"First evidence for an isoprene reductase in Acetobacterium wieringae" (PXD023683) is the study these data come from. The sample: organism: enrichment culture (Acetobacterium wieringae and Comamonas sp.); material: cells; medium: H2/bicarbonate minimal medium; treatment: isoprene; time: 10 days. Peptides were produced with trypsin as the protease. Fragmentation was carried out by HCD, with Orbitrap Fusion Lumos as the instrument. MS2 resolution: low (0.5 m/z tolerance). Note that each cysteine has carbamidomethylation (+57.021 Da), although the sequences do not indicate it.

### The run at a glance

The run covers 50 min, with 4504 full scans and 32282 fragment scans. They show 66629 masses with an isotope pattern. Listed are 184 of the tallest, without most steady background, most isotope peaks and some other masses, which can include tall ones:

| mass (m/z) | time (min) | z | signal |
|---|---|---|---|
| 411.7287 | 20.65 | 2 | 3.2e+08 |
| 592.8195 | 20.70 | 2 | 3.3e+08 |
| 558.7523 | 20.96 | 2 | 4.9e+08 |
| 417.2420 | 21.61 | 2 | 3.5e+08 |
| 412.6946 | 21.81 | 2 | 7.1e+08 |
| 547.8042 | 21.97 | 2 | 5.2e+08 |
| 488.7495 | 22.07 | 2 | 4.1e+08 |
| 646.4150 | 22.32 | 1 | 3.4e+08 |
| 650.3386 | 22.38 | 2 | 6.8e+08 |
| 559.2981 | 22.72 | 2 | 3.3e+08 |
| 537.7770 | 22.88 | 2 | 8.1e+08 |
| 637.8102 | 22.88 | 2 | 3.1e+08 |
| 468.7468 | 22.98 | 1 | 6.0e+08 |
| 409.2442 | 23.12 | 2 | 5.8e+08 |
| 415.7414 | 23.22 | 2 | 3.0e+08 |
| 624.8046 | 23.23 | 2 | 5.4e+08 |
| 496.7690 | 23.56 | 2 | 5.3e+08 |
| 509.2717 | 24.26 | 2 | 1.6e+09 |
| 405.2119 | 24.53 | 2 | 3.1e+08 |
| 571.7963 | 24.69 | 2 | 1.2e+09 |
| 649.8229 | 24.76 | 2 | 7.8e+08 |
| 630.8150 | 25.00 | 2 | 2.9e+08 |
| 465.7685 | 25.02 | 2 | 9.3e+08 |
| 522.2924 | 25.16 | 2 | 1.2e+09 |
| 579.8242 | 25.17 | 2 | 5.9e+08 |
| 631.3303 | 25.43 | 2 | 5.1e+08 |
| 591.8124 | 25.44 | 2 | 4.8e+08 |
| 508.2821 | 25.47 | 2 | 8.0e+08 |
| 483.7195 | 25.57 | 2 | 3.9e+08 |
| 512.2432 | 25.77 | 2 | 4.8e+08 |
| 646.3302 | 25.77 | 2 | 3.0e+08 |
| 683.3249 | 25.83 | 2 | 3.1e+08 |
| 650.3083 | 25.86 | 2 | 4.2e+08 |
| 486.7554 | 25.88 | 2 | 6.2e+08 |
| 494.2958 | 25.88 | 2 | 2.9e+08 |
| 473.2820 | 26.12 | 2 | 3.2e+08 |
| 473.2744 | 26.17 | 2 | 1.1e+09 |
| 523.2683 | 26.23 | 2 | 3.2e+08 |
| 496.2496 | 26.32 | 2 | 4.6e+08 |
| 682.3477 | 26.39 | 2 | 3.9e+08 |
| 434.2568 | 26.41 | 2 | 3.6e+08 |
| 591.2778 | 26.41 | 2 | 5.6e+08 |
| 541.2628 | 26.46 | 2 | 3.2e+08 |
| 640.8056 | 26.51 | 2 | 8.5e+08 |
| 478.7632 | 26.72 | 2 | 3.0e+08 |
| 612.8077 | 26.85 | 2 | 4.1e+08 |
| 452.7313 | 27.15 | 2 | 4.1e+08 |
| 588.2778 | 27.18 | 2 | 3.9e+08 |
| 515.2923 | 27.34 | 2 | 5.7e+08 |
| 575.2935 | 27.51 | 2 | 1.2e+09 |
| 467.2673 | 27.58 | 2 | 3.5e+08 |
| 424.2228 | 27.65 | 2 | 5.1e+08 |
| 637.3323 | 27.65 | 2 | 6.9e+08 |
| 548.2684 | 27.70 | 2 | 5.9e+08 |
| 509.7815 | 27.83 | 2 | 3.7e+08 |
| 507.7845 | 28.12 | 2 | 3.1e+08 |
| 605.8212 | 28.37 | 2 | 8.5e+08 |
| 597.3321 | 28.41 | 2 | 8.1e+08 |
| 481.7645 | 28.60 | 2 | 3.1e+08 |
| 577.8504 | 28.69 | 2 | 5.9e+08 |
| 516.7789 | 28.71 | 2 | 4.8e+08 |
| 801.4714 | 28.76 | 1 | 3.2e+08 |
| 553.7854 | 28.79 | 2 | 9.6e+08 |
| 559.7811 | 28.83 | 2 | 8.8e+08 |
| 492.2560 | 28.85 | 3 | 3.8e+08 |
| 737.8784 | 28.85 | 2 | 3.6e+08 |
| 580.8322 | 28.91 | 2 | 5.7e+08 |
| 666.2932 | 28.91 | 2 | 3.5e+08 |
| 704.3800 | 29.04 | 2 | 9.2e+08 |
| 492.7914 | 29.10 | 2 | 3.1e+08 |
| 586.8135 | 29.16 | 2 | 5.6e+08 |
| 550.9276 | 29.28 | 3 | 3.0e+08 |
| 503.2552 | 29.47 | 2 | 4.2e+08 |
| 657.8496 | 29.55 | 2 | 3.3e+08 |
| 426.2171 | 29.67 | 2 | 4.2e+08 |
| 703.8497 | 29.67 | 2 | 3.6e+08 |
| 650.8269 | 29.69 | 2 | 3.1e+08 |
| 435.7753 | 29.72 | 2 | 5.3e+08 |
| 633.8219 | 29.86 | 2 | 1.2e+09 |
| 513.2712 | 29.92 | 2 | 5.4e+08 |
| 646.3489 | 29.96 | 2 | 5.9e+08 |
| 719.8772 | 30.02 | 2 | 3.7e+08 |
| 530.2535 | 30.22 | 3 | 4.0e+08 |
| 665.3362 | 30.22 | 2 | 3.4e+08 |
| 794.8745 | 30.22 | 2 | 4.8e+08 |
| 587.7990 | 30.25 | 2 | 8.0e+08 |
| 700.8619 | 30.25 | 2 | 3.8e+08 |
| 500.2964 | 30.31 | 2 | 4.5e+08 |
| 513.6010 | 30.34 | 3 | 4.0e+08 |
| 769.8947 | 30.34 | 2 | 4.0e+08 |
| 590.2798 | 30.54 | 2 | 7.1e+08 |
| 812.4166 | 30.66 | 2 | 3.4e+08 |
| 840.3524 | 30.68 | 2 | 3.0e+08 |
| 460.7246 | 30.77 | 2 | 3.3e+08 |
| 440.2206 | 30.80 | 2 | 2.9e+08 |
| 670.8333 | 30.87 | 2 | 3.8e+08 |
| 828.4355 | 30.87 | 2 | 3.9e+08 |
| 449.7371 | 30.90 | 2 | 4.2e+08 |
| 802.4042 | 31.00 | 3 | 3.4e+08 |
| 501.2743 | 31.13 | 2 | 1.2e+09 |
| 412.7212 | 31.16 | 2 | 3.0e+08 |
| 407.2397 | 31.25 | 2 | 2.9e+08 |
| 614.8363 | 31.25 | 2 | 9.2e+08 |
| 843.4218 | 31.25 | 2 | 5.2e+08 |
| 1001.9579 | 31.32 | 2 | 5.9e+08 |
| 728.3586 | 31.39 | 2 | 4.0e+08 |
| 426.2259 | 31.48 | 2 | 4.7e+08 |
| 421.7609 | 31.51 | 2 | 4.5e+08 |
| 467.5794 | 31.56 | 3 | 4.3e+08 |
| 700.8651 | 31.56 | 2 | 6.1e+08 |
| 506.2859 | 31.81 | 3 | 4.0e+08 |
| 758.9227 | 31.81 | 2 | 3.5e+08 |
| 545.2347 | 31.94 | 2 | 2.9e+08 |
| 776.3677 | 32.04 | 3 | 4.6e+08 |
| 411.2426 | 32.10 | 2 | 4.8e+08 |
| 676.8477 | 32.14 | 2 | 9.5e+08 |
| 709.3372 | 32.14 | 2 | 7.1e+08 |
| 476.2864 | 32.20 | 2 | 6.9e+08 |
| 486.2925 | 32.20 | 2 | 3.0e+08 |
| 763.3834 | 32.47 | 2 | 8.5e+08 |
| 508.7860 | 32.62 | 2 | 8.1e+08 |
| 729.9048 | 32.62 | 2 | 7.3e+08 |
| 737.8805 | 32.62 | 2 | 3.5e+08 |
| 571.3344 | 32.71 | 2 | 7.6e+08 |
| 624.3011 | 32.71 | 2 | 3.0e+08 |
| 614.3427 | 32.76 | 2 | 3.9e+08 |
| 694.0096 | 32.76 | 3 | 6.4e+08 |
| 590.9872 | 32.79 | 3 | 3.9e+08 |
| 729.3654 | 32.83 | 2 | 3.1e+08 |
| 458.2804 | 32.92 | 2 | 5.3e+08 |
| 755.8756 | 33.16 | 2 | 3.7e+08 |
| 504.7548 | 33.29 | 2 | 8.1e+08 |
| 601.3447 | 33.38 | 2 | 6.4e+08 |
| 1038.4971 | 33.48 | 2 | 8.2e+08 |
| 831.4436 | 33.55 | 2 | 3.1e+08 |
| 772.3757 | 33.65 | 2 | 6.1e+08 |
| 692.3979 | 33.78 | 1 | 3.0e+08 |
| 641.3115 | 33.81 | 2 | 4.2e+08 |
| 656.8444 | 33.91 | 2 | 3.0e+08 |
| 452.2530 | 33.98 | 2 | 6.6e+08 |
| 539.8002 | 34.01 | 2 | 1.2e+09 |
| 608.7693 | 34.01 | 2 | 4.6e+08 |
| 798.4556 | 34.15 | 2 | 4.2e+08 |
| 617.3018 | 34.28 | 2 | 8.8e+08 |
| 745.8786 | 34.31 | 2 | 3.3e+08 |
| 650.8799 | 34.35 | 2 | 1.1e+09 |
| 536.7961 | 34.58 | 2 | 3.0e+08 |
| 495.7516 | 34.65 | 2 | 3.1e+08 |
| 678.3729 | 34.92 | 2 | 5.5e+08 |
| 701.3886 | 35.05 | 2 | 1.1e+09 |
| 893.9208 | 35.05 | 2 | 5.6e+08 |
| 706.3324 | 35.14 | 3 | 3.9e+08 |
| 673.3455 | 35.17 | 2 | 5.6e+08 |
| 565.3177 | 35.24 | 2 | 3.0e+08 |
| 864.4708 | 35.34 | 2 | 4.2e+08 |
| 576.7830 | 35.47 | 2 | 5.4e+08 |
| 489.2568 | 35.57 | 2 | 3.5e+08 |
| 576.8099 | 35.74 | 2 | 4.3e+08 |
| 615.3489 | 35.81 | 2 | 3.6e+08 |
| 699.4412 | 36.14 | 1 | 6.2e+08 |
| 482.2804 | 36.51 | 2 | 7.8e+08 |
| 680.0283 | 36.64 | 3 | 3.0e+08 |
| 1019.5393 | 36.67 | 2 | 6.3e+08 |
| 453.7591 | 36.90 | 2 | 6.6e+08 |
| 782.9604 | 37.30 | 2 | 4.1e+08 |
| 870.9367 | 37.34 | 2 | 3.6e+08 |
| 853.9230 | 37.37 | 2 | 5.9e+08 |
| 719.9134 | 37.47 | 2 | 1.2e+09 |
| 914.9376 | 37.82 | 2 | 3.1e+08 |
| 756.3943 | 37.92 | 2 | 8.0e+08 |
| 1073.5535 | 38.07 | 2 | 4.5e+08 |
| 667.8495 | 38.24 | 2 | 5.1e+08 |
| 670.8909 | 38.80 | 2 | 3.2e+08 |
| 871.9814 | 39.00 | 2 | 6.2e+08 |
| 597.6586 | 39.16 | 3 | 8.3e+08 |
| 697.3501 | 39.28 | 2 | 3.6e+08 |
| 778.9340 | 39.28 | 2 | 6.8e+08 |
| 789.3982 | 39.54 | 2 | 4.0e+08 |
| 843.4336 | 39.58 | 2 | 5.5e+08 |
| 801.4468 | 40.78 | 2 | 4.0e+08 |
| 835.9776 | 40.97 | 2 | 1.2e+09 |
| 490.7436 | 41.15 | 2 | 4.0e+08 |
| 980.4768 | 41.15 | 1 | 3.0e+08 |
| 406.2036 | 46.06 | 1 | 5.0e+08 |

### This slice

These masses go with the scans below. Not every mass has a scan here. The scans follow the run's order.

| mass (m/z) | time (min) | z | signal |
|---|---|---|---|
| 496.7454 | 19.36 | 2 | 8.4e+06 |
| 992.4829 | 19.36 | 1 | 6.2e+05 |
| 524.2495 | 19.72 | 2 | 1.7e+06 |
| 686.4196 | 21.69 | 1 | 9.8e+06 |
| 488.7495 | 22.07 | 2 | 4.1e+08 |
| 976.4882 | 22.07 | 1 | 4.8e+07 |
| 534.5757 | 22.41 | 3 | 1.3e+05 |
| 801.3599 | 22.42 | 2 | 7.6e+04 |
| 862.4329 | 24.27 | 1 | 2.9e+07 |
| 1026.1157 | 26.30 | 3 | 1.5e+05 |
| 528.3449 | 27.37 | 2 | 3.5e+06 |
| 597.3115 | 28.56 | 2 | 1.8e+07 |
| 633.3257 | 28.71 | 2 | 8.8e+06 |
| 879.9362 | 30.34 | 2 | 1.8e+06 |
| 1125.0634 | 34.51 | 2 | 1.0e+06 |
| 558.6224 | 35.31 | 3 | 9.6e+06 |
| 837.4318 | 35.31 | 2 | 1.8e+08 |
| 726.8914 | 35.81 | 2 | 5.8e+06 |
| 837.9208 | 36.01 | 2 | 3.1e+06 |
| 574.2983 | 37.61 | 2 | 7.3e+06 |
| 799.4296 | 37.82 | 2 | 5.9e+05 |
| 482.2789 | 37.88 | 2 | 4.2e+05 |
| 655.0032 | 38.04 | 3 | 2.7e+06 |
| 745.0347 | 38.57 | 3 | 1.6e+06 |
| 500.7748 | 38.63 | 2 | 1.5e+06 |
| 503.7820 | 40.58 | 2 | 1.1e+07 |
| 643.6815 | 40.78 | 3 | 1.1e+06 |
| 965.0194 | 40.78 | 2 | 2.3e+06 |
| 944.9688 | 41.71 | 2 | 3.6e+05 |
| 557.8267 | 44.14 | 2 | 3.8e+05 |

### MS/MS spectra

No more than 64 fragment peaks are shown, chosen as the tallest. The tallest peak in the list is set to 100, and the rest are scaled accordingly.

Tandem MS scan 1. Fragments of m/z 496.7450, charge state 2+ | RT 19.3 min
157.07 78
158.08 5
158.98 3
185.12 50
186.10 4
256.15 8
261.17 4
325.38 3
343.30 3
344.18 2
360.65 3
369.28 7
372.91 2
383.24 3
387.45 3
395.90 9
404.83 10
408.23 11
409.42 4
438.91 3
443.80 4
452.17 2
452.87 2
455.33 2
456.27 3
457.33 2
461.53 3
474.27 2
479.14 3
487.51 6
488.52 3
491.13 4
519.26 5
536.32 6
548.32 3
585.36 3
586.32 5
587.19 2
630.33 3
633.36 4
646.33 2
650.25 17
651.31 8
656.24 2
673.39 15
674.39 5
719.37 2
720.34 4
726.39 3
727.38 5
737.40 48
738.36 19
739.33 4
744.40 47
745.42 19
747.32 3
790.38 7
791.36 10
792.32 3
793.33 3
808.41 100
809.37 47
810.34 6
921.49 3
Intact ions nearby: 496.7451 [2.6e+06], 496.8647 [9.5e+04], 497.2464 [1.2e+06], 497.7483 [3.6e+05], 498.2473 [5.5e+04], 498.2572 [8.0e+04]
Peptide call: ALASNQM(ox)NK
Reliability: 99%
What each peak is: y7 at 808.41, a2 at 157.07, b2 at 185.12, y6 at 737.40, y7 isotope at 809.37, y6 isotope at 738.36, y5 at 650.25, y3 at 408.23, y7-17 at 791.36, y7(2+) at 404.83, y7-18(2+) at 395.90, y5 isotope at 651.31, b3 at 256.15, y7-18 at 790.38, y4 at 536.32, y4-17 at 519.26, y6-17 at 720.34, y5-17 at 633.36, y2 at 261.17, y3 isotope at 409.42, b6 at 585.36, b4 at 343.30, y7-17 isotope at 792.32, y8 at 921.49, y6-18 at 719.37

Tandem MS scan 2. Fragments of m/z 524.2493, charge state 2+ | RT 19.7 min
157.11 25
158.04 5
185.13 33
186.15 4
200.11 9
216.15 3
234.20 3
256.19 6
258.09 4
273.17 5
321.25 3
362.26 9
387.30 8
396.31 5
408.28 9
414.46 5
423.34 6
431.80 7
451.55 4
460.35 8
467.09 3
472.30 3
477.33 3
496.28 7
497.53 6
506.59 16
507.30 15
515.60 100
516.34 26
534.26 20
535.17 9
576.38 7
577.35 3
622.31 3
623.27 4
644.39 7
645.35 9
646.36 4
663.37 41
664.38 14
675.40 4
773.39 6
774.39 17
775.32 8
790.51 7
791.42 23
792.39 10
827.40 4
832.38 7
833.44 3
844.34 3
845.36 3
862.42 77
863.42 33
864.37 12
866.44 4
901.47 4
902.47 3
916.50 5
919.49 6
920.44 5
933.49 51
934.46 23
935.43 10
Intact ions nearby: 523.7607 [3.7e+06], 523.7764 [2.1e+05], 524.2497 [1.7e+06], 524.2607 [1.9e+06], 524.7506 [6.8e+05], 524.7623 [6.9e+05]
Peptide call: IAAQ(deam)EGDSQK
Reliability: 70%
Other possibilities: IAAQEGDSQK selected as M+1, 15%
Either deamidation, or the instrument picked a heavier isotope.
What each peak is for the leading candidate: parent-18(2+) at 515.60, y6 at 663.37, y8 at 863.42, b2 at 185.13, a2 at 157.11, y9 at 934.46, y5 at 534.26, y7-18 at 774.39, y6 isotope at 664.38, y8 isotope at 864.37, y7 at 792.39, y9 isotope at 935.43, y3 at 362.26, y6-18 at 645.35, y5 isotope at 535.17, y4-17 at 460.35, b5-18 at 496.28, b3 at 256.19, b8 at 773.39, y9-18 at 916.50, b9 at 901.47, y4 at 477.33

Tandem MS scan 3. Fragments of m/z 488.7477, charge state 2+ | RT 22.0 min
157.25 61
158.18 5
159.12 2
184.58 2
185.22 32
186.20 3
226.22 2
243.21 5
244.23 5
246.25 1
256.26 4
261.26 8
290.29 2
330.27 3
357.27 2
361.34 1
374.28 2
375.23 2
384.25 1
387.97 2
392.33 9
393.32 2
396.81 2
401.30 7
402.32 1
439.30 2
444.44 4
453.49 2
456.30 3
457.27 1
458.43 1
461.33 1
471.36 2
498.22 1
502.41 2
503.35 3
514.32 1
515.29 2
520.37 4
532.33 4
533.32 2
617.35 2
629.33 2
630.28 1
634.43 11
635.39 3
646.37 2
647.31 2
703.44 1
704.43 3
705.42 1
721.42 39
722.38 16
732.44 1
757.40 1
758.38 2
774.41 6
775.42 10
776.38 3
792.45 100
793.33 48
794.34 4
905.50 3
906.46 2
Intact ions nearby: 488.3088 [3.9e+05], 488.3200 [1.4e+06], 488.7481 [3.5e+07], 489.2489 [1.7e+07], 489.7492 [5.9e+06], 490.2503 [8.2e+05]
Relative to scan 1, this peptide measures about 15.99 Da lighter. Shared peaks include scan 1's b2, b3 and y2. Moved by the same mass: scan 1's y3 to 392.33, y4 to 520.37, y5 to 634.43, y6 to 721.42, y7 to 792.45.
Peptide call: ALASNQMNK
Reliability: 99%
What each peak is: y7 at 792.45, a2 at 157.25, y7 isotope at 793.33, y6 at 721.42, b2 at 185.22, y6 isotope at 722.38, y5 at 634.43, y7-17 at 775.42, y3 at 392.33, y2 at 261.26, y7-18 at 774.41, y2-17 at 244.23, y2-18 at 243.21, y4 at 520.37, b3 at 256.26, y5 isotope at 635.39, y7-17 isotope at 776.38, y4-17 at 503.35, y8 at 905.50, y6-17 at 704.43, y5-17 at 617.35, y3-17 at 375.23, y3-18 at 374.28, y8(2+) at 453.49, y3 isotope at 393.32, y8 isotope at 906.46, y6-17 isotope at 705.42

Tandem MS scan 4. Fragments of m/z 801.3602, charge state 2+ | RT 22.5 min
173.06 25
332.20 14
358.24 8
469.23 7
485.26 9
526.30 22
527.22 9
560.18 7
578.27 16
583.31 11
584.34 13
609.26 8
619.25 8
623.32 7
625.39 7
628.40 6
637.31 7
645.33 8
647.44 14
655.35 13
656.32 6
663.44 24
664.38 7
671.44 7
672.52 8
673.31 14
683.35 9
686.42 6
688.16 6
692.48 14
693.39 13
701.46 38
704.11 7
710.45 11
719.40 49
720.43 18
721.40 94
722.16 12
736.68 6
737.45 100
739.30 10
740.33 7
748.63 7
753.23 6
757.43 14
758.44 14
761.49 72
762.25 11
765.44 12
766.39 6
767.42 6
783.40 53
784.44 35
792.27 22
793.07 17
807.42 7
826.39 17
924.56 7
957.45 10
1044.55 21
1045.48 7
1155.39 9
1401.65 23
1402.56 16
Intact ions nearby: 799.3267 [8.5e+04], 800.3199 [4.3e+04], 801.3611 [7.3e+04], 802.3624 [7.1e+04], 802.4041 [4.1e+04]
Peptide call: SIGGDQSMYHGHGGAK
Reliability: 99%
What each peak is: b15-18(2+) at 719.40, y14(2+) at 701.46, a2 at 173.06, y7 at 663.44, y14 at 1401.65, parent-18(2+) at 792.27, y6 at 526.30, y10 at 1044.55, y8 at 826.39, y14 isotope at 1402.56, y14-18(2+) at 692.48, y4 at 332.20, y9 at 957.45, y6 isotope at 527.22, y5 at 469.23, y7 isotope at 664.38, y10 isotope at 1045.48, b7-17 at 628.40

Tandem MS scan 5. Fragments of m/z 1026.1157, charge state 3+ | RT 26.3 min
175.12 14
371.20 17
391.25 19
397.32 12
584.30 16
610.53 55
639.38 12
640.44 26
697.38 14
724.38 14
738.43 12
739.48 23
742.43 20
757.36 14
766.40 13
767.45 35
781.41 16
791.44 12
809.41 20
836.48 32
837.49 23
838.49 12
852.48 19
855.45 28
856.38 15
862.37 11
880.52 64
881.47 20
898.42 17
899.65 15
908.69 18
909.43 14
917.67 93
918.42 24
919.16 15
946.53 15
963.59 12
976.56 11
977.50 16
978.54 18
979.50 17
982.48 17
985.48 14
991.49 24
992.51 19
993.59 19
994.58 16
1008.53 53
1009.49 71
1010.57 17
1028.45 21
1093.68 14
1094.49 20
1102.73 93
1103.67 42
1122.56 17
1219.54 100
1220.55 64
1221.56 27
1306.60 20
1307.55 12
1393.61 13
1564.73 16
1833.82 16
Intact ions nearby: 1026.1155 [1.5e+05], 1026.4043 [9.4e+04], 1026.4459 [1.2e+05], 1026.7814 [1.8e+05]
Peptide call: SAPTSTGGTIPGSEPGN(deam)GNSSPGGGDTQTDTDR
Reliability: 80%
Other possibilities: SAPTSTGGTIPGSEPGNGN(deam)SSPGGGDTQTDTDR, 5%
The site of the modification is ambiguous.
What each peak is for the leading candidate: y12 at 1219.54, y23(2+) at 1102.73, y19(2+) at 917.67, b12-18 at 1009.49, y12 isotope at 1220.55, y12(2+) at 610.53, y9 at 1008.53, y7 at 836.48, b10-18 at 855.45, y9-17 at 991.49, b9-18 at 742.43, y13 at 1306.60, y9-17 isotope at 992.51, y3 at 391.25, b12-18 isotope at 1010.57, y11 at 1122.56, b7-18 at 584.30, y16 at 1564.73, y19 at 1833.82, b10-18 isotope at 856.38, y1 at 175.12, y14(2+) at 697.38, y23-18(2+) at 1093.68, y14 at 1393.61, y13 isotope at 1307.55

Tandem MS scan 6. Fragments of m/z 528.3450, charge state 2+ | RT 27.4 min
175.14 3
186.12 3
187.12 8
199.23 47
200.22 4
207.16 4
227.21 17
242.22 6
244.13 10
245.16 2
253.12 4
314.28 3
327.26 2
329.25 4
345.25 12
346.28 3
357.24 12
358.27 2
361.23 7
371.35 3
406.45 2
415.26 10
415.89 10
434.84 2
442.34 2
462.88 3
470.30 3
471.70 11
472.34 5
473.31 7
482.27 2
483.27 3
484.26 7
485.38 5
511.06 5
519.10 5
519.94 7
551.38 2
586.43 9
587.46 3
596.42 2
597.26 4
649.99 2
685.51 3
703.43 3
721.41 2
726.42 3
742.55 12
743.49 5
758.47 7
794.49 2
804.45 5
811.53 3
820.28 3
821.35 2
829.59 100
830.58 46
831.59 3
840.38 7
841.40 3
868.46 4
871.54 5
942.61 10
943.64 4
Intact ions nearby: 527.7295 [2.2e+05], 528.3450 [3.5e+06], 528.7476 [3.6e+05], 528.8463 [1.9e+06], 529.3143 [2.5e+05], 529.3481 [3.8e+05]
Peptide call: IISGVLKPTK
Reliability: 99%
What each peak is: y8 at 829.59, a2 at 199.23, y8 isotope at 830.58, b2 at 227.21, y3 at 345.25, y7 at 742.55, y9(2+) at 471.70, y8(2+) at 415.26, y9 at 942.61, y5 at 586.43, y4 at 473.31, y7 isotope at 743.49, y9 isotope at 943.64, y6 at 685.51, b5 at 470.30, y5 isotope at 587.46, b3 at 314.28, y8-18 at 811.53, b4 at 371.35, y3-18 at 327.26

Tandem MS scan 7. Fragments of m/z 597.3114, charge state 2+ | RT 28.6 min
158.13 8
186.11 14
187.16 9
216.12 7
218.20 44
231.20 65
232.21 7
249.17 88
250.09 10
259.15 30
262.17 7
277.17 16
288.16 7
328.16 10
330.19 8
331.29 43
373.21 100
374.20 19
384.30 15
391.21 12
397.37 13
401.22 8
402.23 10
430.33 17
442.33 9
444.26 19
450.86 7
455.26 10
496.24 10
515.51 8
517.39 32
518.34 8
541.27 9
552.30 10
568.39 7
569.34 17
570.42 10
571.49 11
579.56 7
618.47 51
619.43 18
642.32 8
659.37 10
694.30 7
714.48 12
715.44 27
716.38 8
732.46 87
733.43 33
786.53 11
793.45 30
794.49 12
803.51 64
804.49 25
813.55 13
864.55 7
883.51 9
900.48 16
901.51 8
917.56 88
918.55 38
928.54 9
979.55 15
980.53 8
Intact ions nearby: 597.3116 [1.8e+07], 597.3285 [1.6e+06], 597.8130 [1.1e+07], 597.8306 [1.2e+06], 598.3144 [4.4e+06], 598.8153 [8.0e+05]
Peptide call: EFNANTSVIAK
Reliability: 99%
What each peak is: b3-18 at 373.21, y9 at 917.56, a2 at 249.17, y7 at 732.46, y8 at 803.51, y6 at 618.47, y2 at 218.20, y3 at 331.29, y9 isotope at 918.55, y7 isotope at 733.43, y5 at 517.39, b2-18 or y5(2+) at 259.15, y7-17 at 715.44, y8 isotope at 804.49, b4-18 at 444.26, y6 isotope at 619.43, y4 at 430.33, b2 at 277.17, y9-17 at 900.48, y7-18 at 714.48, b3 at 391.21, y8(2+) at 402.23, b6-18 at 659.37, y9-17 isotope at 901.51, y5 isotope at 518.34, y7-17 isotope at 716.38

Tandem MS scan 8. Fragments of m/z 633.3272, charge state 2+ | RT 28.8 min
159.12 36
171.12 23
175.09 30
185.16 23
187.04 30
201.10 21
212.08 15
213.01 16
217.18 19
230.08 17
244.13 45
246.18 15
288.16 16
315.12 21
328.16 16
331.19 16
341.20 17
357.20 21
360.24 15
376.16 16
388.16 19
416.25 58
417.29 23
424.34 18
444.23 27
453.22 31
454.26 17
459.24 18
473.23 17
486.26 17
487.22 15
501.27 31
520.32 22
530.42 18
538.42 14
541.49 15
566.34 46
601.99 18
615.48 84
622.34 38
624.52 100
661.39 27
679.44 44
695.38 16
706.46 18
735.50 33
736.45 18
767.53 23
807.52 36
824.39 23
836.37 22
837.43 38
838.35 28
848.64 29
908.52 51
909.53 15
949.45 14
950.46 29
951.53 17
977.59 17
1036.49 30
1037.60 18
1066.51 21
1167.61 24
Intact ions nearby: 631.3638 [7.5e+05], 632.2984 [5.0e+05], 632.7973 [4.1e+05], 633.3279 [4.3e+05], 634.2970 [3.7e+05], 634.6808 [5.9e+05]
Peptide call: QTQTQLLYDR
Reliability: 99%
What each peak is: parent-18(2+) at 624.52, y7 at 908.52, y4 at 566.34, y5 at 679.44, y6 at 807.52, y3 at 453.22, y1 at 175.09, y8 at 1036.49, y5-18 at 661.39, y8 isotope at 1037.60, b4 at 459.24, b2 at 230.08, b3-17 at 341.20, y7 isotope at 909.53, b2-18 at 212.08

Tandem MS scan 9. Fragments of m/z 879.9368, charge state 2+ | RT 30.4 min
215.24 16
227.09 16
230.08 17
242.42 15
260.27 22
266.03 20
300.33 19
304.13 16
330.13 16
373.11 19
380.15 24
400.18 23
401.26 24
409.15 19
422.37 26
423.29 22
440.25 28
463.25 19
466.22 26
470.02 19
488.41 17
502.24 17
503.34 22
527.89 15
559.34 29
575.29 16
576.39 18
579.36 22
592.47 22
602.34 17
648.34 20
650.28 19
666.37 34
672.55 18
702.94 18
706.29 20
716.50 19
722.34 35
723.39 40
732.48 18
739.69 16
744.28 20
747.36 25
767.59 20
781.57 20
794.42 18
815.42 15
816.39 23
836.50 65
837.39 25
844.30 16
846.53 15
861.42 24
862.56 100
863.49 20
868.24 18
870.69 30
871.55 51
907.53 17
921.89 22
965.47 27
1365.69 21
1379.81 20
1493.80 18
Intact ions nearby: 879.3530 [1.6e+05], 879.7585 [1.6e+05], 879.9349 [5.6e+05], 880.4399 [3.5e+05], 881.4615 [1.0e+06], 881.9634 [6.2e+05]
Peptide call: HQNTIEEINQEYIK
Reliability: 99%
What each peak is: b6 at 723.39, b8 at 965.47, y12(2+) at 747.36, b3 at 380.15, y2 at 260.27, y3 at 423.29, b6-17 at 706.29, b2 at 266.03, y11 at 1379.81, b4-18 at 463.25, y6 at 794.42, b5-18 at 576.39, y12 at 1493.80, y7 at 907.53

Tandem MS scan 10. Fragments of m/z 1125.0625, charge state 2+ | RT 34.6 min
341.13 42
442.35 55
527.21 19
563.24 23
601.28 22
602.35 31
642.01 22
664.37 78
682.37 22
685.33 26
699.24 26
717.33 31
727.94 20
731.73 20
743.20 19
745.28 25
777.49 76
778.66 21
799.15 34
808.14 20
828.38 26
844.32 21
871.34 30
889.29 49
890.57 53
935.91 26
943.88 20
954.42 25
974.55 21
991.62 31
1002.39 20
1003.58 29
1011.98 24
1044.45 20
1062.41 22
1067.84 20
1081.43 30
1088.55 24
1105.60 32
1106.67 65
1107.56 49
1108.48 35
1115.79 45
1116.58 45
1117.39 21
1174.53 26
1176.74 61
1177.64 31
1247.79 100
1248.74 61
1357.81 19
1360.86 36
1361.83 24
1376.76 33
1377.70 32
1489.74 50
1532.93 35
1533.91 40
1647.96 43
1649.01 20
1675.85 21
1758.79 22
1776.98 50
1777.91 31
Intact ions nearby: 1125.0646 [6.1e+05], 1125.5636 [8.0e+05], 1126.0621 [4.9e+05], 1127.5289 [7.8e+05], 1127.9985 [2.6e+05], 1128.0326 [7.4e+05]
Peptide call: LGSSQEDGDIAANTILTTDTVK
Reliability: 99%
What each peak is: y12 at 1247.79, y6 at 664.37, y7 at 777.49, y11 at 1176.74, y12 isotope at 1248.74, y8 at 890.57, y17 at 1776.98, b9 or y17(2+) at 889.29, y16 at 1647.96, y15 isotope at 1533.91, y13 at 1360.86, y15 at 1532.93, y10 at 1105.60, y11 isotope at 1177.64, b7 at 717.33, y17 isotope at 1777.91, b6 at 602.35, y9 at 991.62, b9-18 at 871.34, b7-18 at 699.24, y13 isotope at 1361.83, a10 at 974.55, y7 isotope at 778.66, y16 isotope at 1649.01, b10 at 1002.39

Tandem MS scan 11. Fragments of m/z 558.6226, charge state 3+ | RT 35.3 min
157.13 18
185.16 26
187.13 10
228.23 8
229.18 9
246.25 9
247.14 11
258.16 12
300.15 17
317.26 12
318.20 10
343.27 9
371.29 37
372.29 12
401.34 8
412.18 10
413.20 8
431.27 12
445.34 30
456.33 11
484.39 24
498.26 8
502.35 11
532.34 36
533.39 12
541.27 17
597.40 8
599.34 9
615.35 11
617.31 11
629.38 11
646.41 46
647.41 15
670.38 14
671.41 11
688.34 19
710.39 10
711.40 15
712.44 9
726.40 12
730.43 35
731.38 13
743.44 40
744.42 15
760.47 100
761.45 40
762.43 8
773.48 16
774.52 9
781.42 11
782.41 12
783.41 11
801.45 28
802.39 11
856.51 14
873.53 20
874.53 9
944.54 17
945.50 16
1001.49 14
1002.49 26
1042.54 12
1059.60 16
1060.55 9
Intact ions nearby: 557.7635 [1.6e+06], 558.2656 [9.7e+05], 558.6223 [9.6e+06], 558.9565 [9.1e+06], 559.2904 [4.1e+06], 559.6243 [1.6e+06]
Peptide call: LAGEIMDALNNSGAAVK
Reliability: 99%
What each peak is: y8 at 760.47, y7 at 646.41, y8-17 at 743.44, y8 isotope at 761.45, b4 at 371.29, y6 at 532.34, b7 at 730.43, y5 at 445.34, b8 at 801.45, b2 at 185.16, b5 at 484.39, y9 at 873.53, a2 at 157.13, y10 at 944.54, y11 at 1059.60, y8-17 isotope at 744.42, y7 isotope at 647.41, b14-18(2+) at 670.38, y9-17 at 856.51, b7 isotope at 731.38, y6 isotope at 533.39, y11-17 at 1042.54, y3 at 317.26, b4 isotope at 372.29, y7-17 at 629.38, b8 isotope at 802.39, a5 at 456.33, b6 or b12(2+) at 615.35, y9 isotope at 874.53, y2 at 246.25, y11 isotope at 1060.55, y2-17 at 229.18, a4 at 343.27, b8(2+) at 401.34, b6-18 at 597.40, y2-18 at 228.23

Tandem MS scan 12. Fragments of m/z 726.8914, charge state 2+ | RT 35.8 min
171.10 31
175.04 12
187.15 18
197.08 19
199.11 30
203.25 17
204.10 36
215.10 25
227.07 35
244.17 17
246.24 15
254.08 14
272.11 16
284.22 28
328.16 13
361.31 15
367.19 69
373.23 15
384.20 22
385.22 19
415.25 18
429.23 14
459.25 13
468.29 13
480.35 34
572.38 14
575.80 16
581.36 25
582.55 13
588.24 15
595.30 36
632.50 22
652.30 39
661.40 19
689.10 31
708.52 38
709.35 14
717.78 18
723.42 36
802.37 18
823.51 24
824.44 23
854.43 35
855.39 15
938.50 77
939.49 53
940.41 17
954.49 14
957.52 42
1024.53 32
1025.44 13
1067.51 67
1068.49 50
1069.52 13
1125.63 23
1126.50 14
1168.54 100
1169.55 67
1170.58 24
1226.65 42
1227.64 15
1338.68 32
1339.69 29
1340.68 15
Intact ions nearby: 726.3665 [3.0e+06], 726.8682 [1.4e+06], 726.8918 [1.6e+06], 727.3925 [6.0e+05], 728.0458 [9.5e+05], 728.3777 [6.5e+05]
Peptide call: LLTTGLMAAGYDVK
Reliability: 99%
What each peak is: y12 at 1226.65, y6 at 652.30, y7 at 723.42, y8 at 854.43, b2 at 227.07, y10 at 1024.53, a2 at 199.11, y13 at 1339.69, y5 or b6-18 at 581.36, y11 at 1125.63, parent-18(2+) at 717.78, y3 at 361.31, y12 isotope at 1227.64, y8 isotope at 855.39, y13 isotope at 1340.68, y2 at 246.24, b4 at 429.23, y11 isotope at 1126.50, y10 isotope at 1025.44, b5-18 at 468.29, b3 at 328.16

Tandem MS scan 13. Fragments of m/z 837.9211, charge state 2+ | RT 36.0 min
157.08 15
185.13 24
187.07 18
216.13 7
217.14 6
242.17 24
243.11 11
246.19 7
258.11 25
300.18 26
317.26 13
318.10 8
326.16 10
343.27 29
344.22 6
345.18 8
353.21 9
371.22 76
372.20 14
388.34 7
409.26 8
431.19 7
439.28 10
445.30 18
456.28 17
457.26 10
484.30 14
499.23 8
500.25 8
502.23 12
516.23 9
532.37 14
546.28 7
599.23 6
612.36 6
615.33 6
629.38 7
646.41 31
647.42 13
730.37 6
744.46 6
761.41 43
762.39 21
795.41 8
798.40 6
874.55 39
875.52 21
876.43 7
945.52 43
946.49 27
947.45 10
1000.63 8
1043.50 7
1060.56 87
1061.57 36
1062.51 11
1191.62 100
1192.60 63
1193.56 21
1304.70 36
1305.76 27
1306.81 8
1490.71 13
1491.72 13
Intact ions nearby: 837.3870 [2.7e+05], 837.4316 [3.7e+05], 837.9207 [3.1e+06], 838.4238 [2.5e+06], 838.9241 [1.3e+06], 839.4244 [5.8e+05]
Against scan 11, the neutral mass is about 0.98 Da heavier. Shared peaks include that scan's b4, b5, b7, y2, y3, y5, y6 and y7.
Peptide call: LAGEIMDALN(deam)NSGAAVK
Reliability: 70%
Other possibilities: LAGEIMDALNN(deam)SGAAVK, 30%
The site of the modification is ambiguous.
What each peak is for the leading candidate: y12 at 1191.62, y11 at 1060.56, b4 at 371.22, y12 isotope at 1192.60, y8 at 761.41, y10 at 945.52, y9 at 874.55, y11 isotope at 1061.57, y13 at 1304.70, y7 at 646.41, a4 at 343.27, y13 isotope at 1305.76, y10 isotope at 946.49, y3-17 at 300.18, b2 at 185.13, b3 at 242.17, y9 isotope at 875.52, y8 isotope at 762.39, y5 at 445.30, a5 at 456.28, a2 at 157.08, b4 isotope at 372.20, y6 at 532.37, b5 at 484.30, y15 at 1490.71, y7 isotope at 647.42, y15 isotope at 1491.72, y3 at 317.26, b4-18 at 353.21, y2 at 246.19, y11-17 at 1043.50, y7-17 at 629.38, y4 at 388.34, b7 at 730.37, y8-17 at 744.46, b6 at 615.33

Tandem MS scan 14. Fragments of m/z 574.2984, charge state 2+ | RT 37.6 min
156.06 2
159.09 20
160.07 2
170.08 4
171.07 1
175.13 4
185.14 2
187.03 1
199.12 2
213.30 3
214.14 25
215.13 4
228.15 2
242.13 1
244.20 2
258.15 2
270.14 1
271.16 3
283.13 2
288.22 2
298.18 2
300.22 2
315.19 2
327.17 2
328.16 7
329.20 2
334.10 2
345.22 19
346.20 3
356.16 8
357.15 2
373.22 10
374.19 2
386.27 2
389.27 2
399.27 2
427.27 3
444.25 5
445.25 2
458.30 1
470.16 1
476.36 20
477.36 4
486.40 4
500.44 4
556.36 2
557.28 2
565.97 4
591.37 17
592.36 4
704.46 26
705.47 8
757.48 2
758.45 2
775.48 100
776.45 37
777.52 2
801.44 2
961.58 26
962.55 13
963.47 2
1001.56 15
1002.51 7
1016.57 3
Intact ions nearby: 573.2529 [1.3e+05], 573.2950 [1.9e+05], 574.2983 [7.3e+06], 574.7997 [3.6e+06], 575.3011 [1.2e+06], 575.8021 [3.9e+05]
Peptide call: WWALDSTIR
Reliability: 99%
What each peak is: y7 at 775.48, y7 isotope at 776.45, y8 at 961.58, y6 at 704.46, y4 at 476.36, a2 at 345.22, y5 at 591.37, y8 isotope at 962.55, b2 at 373.22, b2-17 at 356.16, y6 isotope at 705.47, b3 at 444.25, y1 at 175.13, y5 isotope at 592.36, y4 isotope at 477.36, b3-17 at 427.27, y2-17 at 271.16, b4 at 557.28, y3 at 389.27, b2 isotope at 374.19, b2-17 isotope at 357.15, y7-17 at 758.45, y7-18 at 757.48, y2 at 288.22

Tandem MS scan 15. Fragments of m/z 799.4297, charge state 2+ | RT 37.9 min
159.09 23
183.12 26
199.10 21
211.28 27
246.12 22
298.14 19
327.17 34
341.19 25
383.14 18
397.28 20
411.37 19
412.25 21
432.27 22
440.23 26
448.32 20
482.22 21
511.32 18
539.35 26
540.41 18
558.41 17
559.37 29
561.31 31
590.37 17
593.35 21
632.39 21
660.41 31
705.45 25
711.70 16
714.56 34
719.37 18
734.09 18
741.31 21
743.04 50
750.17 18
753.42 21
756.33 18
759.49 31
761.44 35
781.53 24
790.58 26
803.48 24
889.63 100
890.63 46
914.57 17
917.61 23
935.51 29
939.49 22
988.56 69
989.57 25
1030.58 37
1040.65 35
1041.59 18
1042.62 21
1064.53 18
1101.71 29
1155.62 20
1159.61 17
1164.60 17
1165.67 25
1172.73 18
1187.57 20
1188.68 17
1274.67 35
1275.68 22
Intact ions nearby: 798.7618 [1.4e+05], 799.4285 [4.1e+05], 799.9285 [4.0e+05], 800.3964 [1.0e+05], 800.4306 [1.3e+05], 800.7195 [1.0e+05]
Peptide call: VAPDNLVQEAISVSR
Reliability: 99%
What each peak is: y8 at 889.63, y9 at 988.56, y8 isotope at 890.63, y7 at 761.44, y13(2+) at 714.56, y5 at 561.31, y10 at 1101.71, parent-18(2+) at 790.58, y9 isotope at 989.57, y6 at 632.39, b6-17 at 593.35, y4 at 448.32, y14(2+) at 750.17, b4 at 383.14

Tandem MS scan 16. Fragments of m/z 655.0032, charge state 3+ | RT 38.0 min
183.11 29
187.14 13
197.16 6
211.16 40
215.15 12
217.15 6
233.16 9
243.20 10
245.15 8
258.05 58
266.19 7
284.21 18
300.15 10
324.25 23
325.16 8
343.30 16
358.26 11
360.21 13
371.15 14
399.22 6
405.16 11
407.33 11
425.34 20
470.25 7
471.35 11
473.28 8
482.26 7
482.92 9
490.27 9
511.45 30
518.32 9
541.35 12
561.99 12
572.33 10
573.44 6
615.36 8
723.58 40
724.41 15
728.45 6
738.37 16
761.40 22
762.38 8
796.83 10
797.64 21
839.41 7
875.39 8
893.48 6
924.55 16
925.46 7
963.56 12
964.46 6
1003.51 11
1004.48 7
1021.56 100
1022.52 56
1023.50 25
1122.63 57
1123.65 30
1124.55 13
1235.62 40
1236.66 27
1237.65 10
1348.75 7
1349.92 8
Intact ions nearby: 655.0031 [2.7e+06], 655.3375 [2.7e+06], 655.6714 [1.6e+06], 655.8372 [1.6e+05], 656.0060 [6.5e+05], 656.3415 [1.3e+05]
Peptide call: AGEIFPIITPYGYAADHK
Reliability: 99%
What each peak is: y9 at 1021.56, b3 at 258.05, y10 at 1122.63, y9 isotope at 1022.52, y11 at 1235.62, y13(2+) at 723.58, y10 isotope at 1123.65, y9(2+) or b10-18(2+) at 511.45, y11 isotope at 1236.66, y7 at 761.40, y2 at 284.21, a4 at 343.30, y8 at 924.55, b4 at 371.15, y10(2+) at 561.99, y5 at 541.35, y14(2+) at 796.83, y13(3+) at 482.92, a5 at 490.27, b5 at 518.32, y7 isotope at 762.38, b6 at 615.36, y12 at 1348.75, y4 at 470.25, y8 isotope at 925.46, y2-18 at 266.19, y3 at 399.22, b7 at 728.45

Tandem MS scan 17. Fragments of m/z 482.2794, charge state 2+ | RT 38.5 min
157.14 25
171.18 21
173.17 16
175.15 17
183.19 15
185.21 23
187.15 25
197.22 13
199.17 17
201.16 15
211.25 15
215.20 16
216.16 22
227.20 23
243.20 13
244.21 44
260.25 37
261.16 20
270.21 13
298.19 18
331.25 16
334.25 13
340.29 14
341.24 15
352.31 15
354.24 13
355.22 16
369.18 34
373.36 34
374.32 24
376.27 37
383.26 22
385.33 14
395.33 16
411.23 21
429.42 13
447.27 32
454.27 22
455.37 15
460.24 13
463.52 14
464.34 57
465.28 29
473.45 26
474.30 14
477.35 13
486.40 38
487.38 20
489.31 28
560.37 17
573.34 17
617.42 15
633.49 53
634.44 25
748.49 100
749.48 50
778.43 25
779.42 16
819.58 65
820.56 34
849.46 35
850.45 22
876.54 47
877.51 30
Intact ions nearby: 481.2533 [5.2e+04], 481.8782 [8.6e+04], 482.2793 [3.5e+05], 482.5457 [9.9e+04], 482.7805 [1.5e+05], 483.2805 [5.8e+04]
Peptide call: SGADFLLIK
Reliability: 99%
What each peak is: y6 at 748.49, y7 at 819.58, y5 at 633.49, y6 isotope at 749.48, y8 at 876.54, y4 at 486.40, y2 at 260.25, y3 at 373.36, y7 isotope at 820.56, y8 isotope at 877.51, parent-18(2+) at 473.45, y5 isotope at 634.44, b3 at 216.16, b6-18 at 573.34, b4 at 331.25, b5-18 at 460.24, y2-17 at 243.20

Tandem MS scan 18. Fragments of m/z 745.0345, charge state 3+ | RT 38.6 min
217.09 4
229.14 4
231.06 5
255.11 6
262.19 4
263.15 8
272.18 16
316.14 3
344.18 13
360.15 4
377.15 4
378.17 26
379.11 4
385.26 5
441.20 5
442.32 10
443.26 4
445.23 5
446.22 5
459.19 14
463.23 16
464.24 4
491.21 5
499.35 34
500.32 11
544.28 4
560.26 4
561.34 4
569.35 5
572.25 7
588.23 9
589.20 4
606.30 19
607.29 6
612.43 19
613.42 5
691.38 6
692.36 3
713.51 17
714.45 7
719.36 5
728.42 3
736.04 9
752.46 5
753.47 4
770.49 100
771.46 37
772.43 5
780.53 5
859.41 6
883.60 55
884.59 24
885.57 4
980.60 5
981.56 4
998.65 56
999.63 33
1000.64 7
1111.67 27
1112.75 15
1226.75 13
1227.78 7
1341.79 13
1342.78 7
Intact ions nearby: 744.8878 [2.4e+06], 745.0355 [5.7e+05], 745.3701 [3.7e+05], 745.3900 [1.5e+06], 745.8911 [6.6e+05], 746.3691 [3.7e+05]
Peptide call: unassigned

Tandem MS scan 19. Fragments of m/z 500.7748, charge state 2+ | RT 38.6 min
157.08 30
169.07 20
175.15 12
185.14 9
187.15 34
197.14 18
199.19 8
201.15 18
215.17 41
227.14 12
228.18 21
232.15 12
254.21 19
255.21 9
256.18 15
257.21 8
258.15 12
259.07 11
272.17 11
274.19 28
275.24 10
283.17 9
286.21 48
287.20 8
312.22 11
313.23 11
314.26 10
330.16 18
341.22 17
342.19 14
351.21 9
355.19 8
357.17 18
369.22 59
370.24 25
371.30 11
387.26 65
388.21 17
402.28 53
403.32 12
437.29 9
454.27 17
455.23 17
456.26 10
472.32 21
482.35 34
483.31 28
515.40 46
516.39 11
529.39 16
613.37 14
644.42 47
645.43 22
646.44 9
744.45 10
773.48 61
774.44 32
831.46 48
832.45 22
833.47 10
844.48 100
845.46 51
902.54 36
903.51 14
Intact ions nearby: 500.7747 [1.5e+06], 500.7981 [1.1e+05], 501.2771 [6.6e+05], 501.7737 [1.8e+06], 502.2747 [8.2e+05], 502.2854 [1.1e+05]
Peptide call: (carb)-IAEEIGLGR
Reliability: 85%
What each peak is: y8 at 844.48, y7(2+) at 387.26, y7 at 773.48, y4 at 402.28, y8 isotope at 845.46, y6 at 644.42, y5 at 515.40, y2-17 at 215.17, y7 isotope at 774.44, b1 at 157.08, y6 isotope at 645.43, b2 at 228.18, b3 at 357.17, y4 isotope at 403.32, y2 at 232.15, y1 at 175.15, y5 isotope at 516.39

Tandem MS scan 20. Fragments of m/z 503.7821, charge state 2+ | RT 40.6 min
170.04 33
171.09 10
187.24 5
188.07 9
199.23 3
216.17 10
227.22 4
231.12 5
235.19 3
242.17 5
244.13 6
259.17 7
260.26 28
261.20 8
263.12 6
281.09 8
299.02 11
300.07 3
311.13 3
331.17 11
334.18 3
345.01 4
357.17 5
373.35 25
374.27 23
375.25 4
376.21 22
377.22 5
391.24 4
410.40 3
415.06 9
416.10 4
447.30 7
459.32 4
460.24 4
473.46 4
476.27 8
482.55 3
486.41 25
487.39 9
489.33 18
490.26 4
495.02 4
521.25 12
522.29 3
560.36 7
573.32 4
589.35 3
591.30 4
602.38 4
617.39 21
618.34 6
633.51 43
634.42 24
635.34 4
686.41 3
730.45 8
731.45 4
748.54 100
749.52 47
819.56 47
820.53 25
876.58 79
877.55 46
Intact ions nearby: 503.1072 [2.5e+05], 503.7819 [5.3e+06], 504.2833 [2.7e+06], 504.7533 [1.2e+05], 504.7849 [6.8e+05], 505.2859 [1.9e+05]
Relative to scan 17, the neutral mass is about 43.01 Da heavier. Shared peaks include that scan's y2, y3, y4, y5, y6, y7 and y8. Moved by the same mass: that scan's b3 to 259.17.
Peptide call: (carb)-SGADFLLIK
Reliability: 75%
What each peak is: y6 at 748.54, y8 at 876.58, y7 at 819.56, y6 isotope at 749.52, y8 isotope at 877.55, y5 at 633.51, b2-18 at 170.04, y2 at 260.26, y7 isotope at 820.53, y3 at 373.35, y4 at 486.41, b5 at 521.25, y4 isotope at 487.39, b2 at 188.07, b3 at 259.17, a3 at 231.12, b5 isotope at 522.29, y7(2+) at 410.40

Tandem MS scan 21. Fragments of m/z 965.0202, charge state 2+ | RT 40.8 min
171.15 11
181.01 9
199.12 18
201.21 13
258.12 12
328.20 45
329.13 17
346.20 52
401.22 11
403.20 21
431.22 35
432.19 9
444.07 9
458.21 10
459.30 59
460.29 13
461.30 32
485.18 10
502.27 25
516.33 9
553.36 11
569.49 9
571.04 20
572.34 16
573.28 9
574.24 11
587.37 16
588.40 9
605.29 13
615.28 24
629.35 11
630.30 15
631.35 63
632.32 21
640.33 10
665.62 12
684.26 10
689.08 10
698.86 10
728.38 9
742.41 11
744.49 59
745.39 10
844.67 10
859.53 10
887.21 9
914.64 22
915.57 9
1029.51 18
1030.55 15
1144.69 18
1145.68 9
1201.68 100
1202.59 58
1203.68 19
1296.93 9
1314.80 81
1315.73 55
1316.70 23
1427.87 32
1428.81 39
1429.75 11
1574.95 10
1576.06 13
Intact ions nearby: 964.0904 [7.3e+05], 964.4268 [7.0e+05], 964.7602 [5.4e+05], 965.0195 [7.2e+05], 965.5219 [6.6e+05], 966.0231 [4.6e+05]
Peptide call: GVPTFIIGDDAVIGLDQAK
Reliability: 99%
What each peak is: y12 at 1201.68, y13 at 1314.80, y6 at 631.35, y7 at 744.49, y12 isotope at 1202.59, y13 isotope at 1315.73, y3 at 346.20, y3-18 at 328.20, y14 at 1427.87, y4 at 461.30, b5 at 502.27, b6 at 615.28, y9 at 914.64, y6 isotope at 632.32, y11 at 1144.69, y10 at 1029.51, a6 at 587.37, y2-17 at 201.21, y5 at 574.24, y15 at 1574.95, y7 isotope at 745.39, y11 isotope at 1145.68, y9 isotope at 915.57, y17(2+) at 887.21, b7 at 728.38

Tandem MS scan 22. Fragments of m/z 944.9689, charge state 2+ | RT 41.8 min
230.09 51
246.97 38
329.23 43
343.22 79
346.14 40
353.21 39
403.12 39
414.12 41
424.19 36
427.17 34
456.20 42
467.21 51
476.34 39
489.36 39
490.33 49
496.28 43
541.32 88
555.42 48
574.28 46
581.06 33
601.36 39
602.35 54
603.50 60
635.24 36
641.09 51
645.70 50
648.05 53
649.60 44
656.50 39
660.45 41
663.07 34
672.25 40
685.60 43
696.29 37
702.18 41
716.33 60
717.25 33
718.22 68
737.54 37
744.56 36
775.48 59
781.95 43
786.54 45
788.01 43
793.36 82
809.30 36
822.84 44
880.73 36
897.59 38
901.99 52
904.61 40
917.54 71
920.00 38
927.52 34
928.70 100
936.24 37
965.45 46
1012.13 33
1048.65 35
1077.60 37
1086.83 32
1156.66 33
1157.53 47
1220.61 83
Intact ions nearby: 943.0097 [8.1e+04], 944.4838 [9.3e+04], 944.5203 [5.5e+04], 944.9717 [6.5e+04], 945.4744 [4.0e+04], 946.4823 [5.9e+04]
Peptide call: (pyro)-QTVNDQGSFDVIIDNIK
Reliability: 90%
What each peak is: b5 at 541.32, y11 at 1220.61, y5 at 602.35, y4 at 489.36, parent-18(2+) at 936.24

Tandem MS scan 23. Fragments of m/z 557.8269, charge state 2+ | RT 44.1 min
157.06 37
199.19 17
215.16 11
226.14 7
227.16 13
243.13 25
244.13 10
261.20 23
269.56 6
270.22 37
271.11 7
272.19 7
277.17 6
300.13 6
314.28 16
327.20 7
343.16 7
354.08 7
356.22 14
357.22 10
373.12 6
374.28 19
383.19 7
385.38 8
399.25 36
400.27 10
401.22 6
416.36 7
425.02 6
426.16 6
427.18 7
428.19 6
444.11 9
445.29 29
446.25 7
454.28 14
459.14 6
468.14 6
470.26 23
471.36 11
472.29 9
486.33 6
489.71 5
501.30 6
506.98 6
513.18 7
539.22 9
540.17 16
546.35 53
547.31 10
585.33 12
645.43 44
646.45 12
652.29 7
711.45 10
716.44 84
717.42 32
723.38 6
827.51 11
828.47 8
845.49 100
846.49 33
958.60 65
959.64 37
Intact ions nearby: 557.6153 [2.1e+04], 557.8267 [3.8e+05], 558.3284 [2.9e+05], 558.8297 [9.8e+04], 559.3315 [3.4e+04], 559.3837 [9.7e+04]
Peptide call: (carb)-ILEAVTAINK
Reliability: 85%
What each peak is: y8 at 845.49, y7 at 716.44, y9 at 958.60, y5 at 546.35, y6 at 645.43, b2 at 270.22, b1 at 157.06, y9 isotope at 959.64, b3 at 399.25, y8 isotope at 846.49, y7 isotope at 717.42, y4 at 445.29, y2-18 at 243.13, b4 at 470.26, y2 at 261.20, y3 at 374.28, y6-18(2+) at 314.28, y3-18 at 356.22, y6 isotope at 646.45, y8-18 at 827.51, b3 isotope at 400.27, y5 isotope at 547.31, b6-18 at 652.29, y4 isotope at 446.25, b7-18 at 723.38

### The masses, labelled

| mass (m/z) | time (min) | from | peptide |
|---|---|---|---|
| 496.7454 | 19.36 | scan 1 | ALASNQM(ox)NK |
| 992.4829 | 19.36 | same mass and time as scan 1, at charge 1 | ALASNQM(ox)NK |
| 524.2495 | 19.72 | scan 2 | IAAQ(deam)EGDSQK (uncertain) |
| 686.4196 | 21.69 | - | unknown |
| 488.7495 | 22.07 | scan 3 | ALASNQMNK |
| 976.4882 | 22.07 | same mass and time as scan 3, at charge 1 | ALASNQMNK |
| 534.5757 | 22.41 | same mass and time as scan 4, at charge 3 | SIGGDQSMYHGHGGAK |
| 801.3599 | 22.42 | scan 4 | SIGGDQSMYHGHGGAK |
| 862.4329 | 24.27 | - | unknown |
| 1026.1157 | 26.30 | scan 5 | SAPTSTGGTIPGSEPGN(deam)GNSSPGGGDTQTDTDR (site uncertain) |
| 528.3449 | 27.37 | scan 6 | IISGVLKPTK |
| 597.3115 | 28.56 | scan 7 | EFNANTSVIAK |
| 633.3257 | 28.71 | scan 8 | QTQTQLLYDR |
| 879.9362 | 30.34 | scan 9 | HQNTIEEINQEYIK |
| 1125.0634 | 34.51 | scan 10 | LGSSQEDGDIAANTILTTDTVK |
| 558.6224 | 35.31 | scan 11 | LAGEIMDALNNSGAAVK |
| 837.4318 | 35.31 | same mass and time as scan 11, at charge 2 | LAGEIMDALNNSGAAVK |
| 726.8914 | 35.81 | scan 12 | LLTTGLMAAGYDVK |
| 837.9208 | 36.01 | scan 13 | LAGEIMDALN(deam)NSGAAVK (site uncertain) |
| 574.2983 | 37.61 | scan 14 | WWALDSTIR |
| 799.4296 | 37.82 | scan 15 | VAPDNLVQEAISVSR |
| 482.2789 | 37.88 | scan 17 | SGADFLLIK |
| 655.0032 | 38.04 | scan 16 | AGEIFPIITPYGYAADHK |
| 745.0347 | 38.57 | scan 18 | unknown |
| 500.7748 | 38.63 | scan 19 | (carb)-IAEEIGLGR |
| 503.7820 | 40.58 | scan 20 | (carb)-SGADFLLIK (uncertain) |
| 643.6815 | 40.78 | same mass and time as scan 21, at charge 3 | GVPTFIIGDDAVIGLDQAK |
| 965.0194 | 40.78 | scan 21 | GVPTFIIGDDAVIGLDQAK |
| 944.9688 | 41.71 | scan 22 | (pyro)-QTVNDQGSFDVIIDNIK |
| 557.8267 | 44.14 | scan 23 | (carb)-ILEAVTAINK |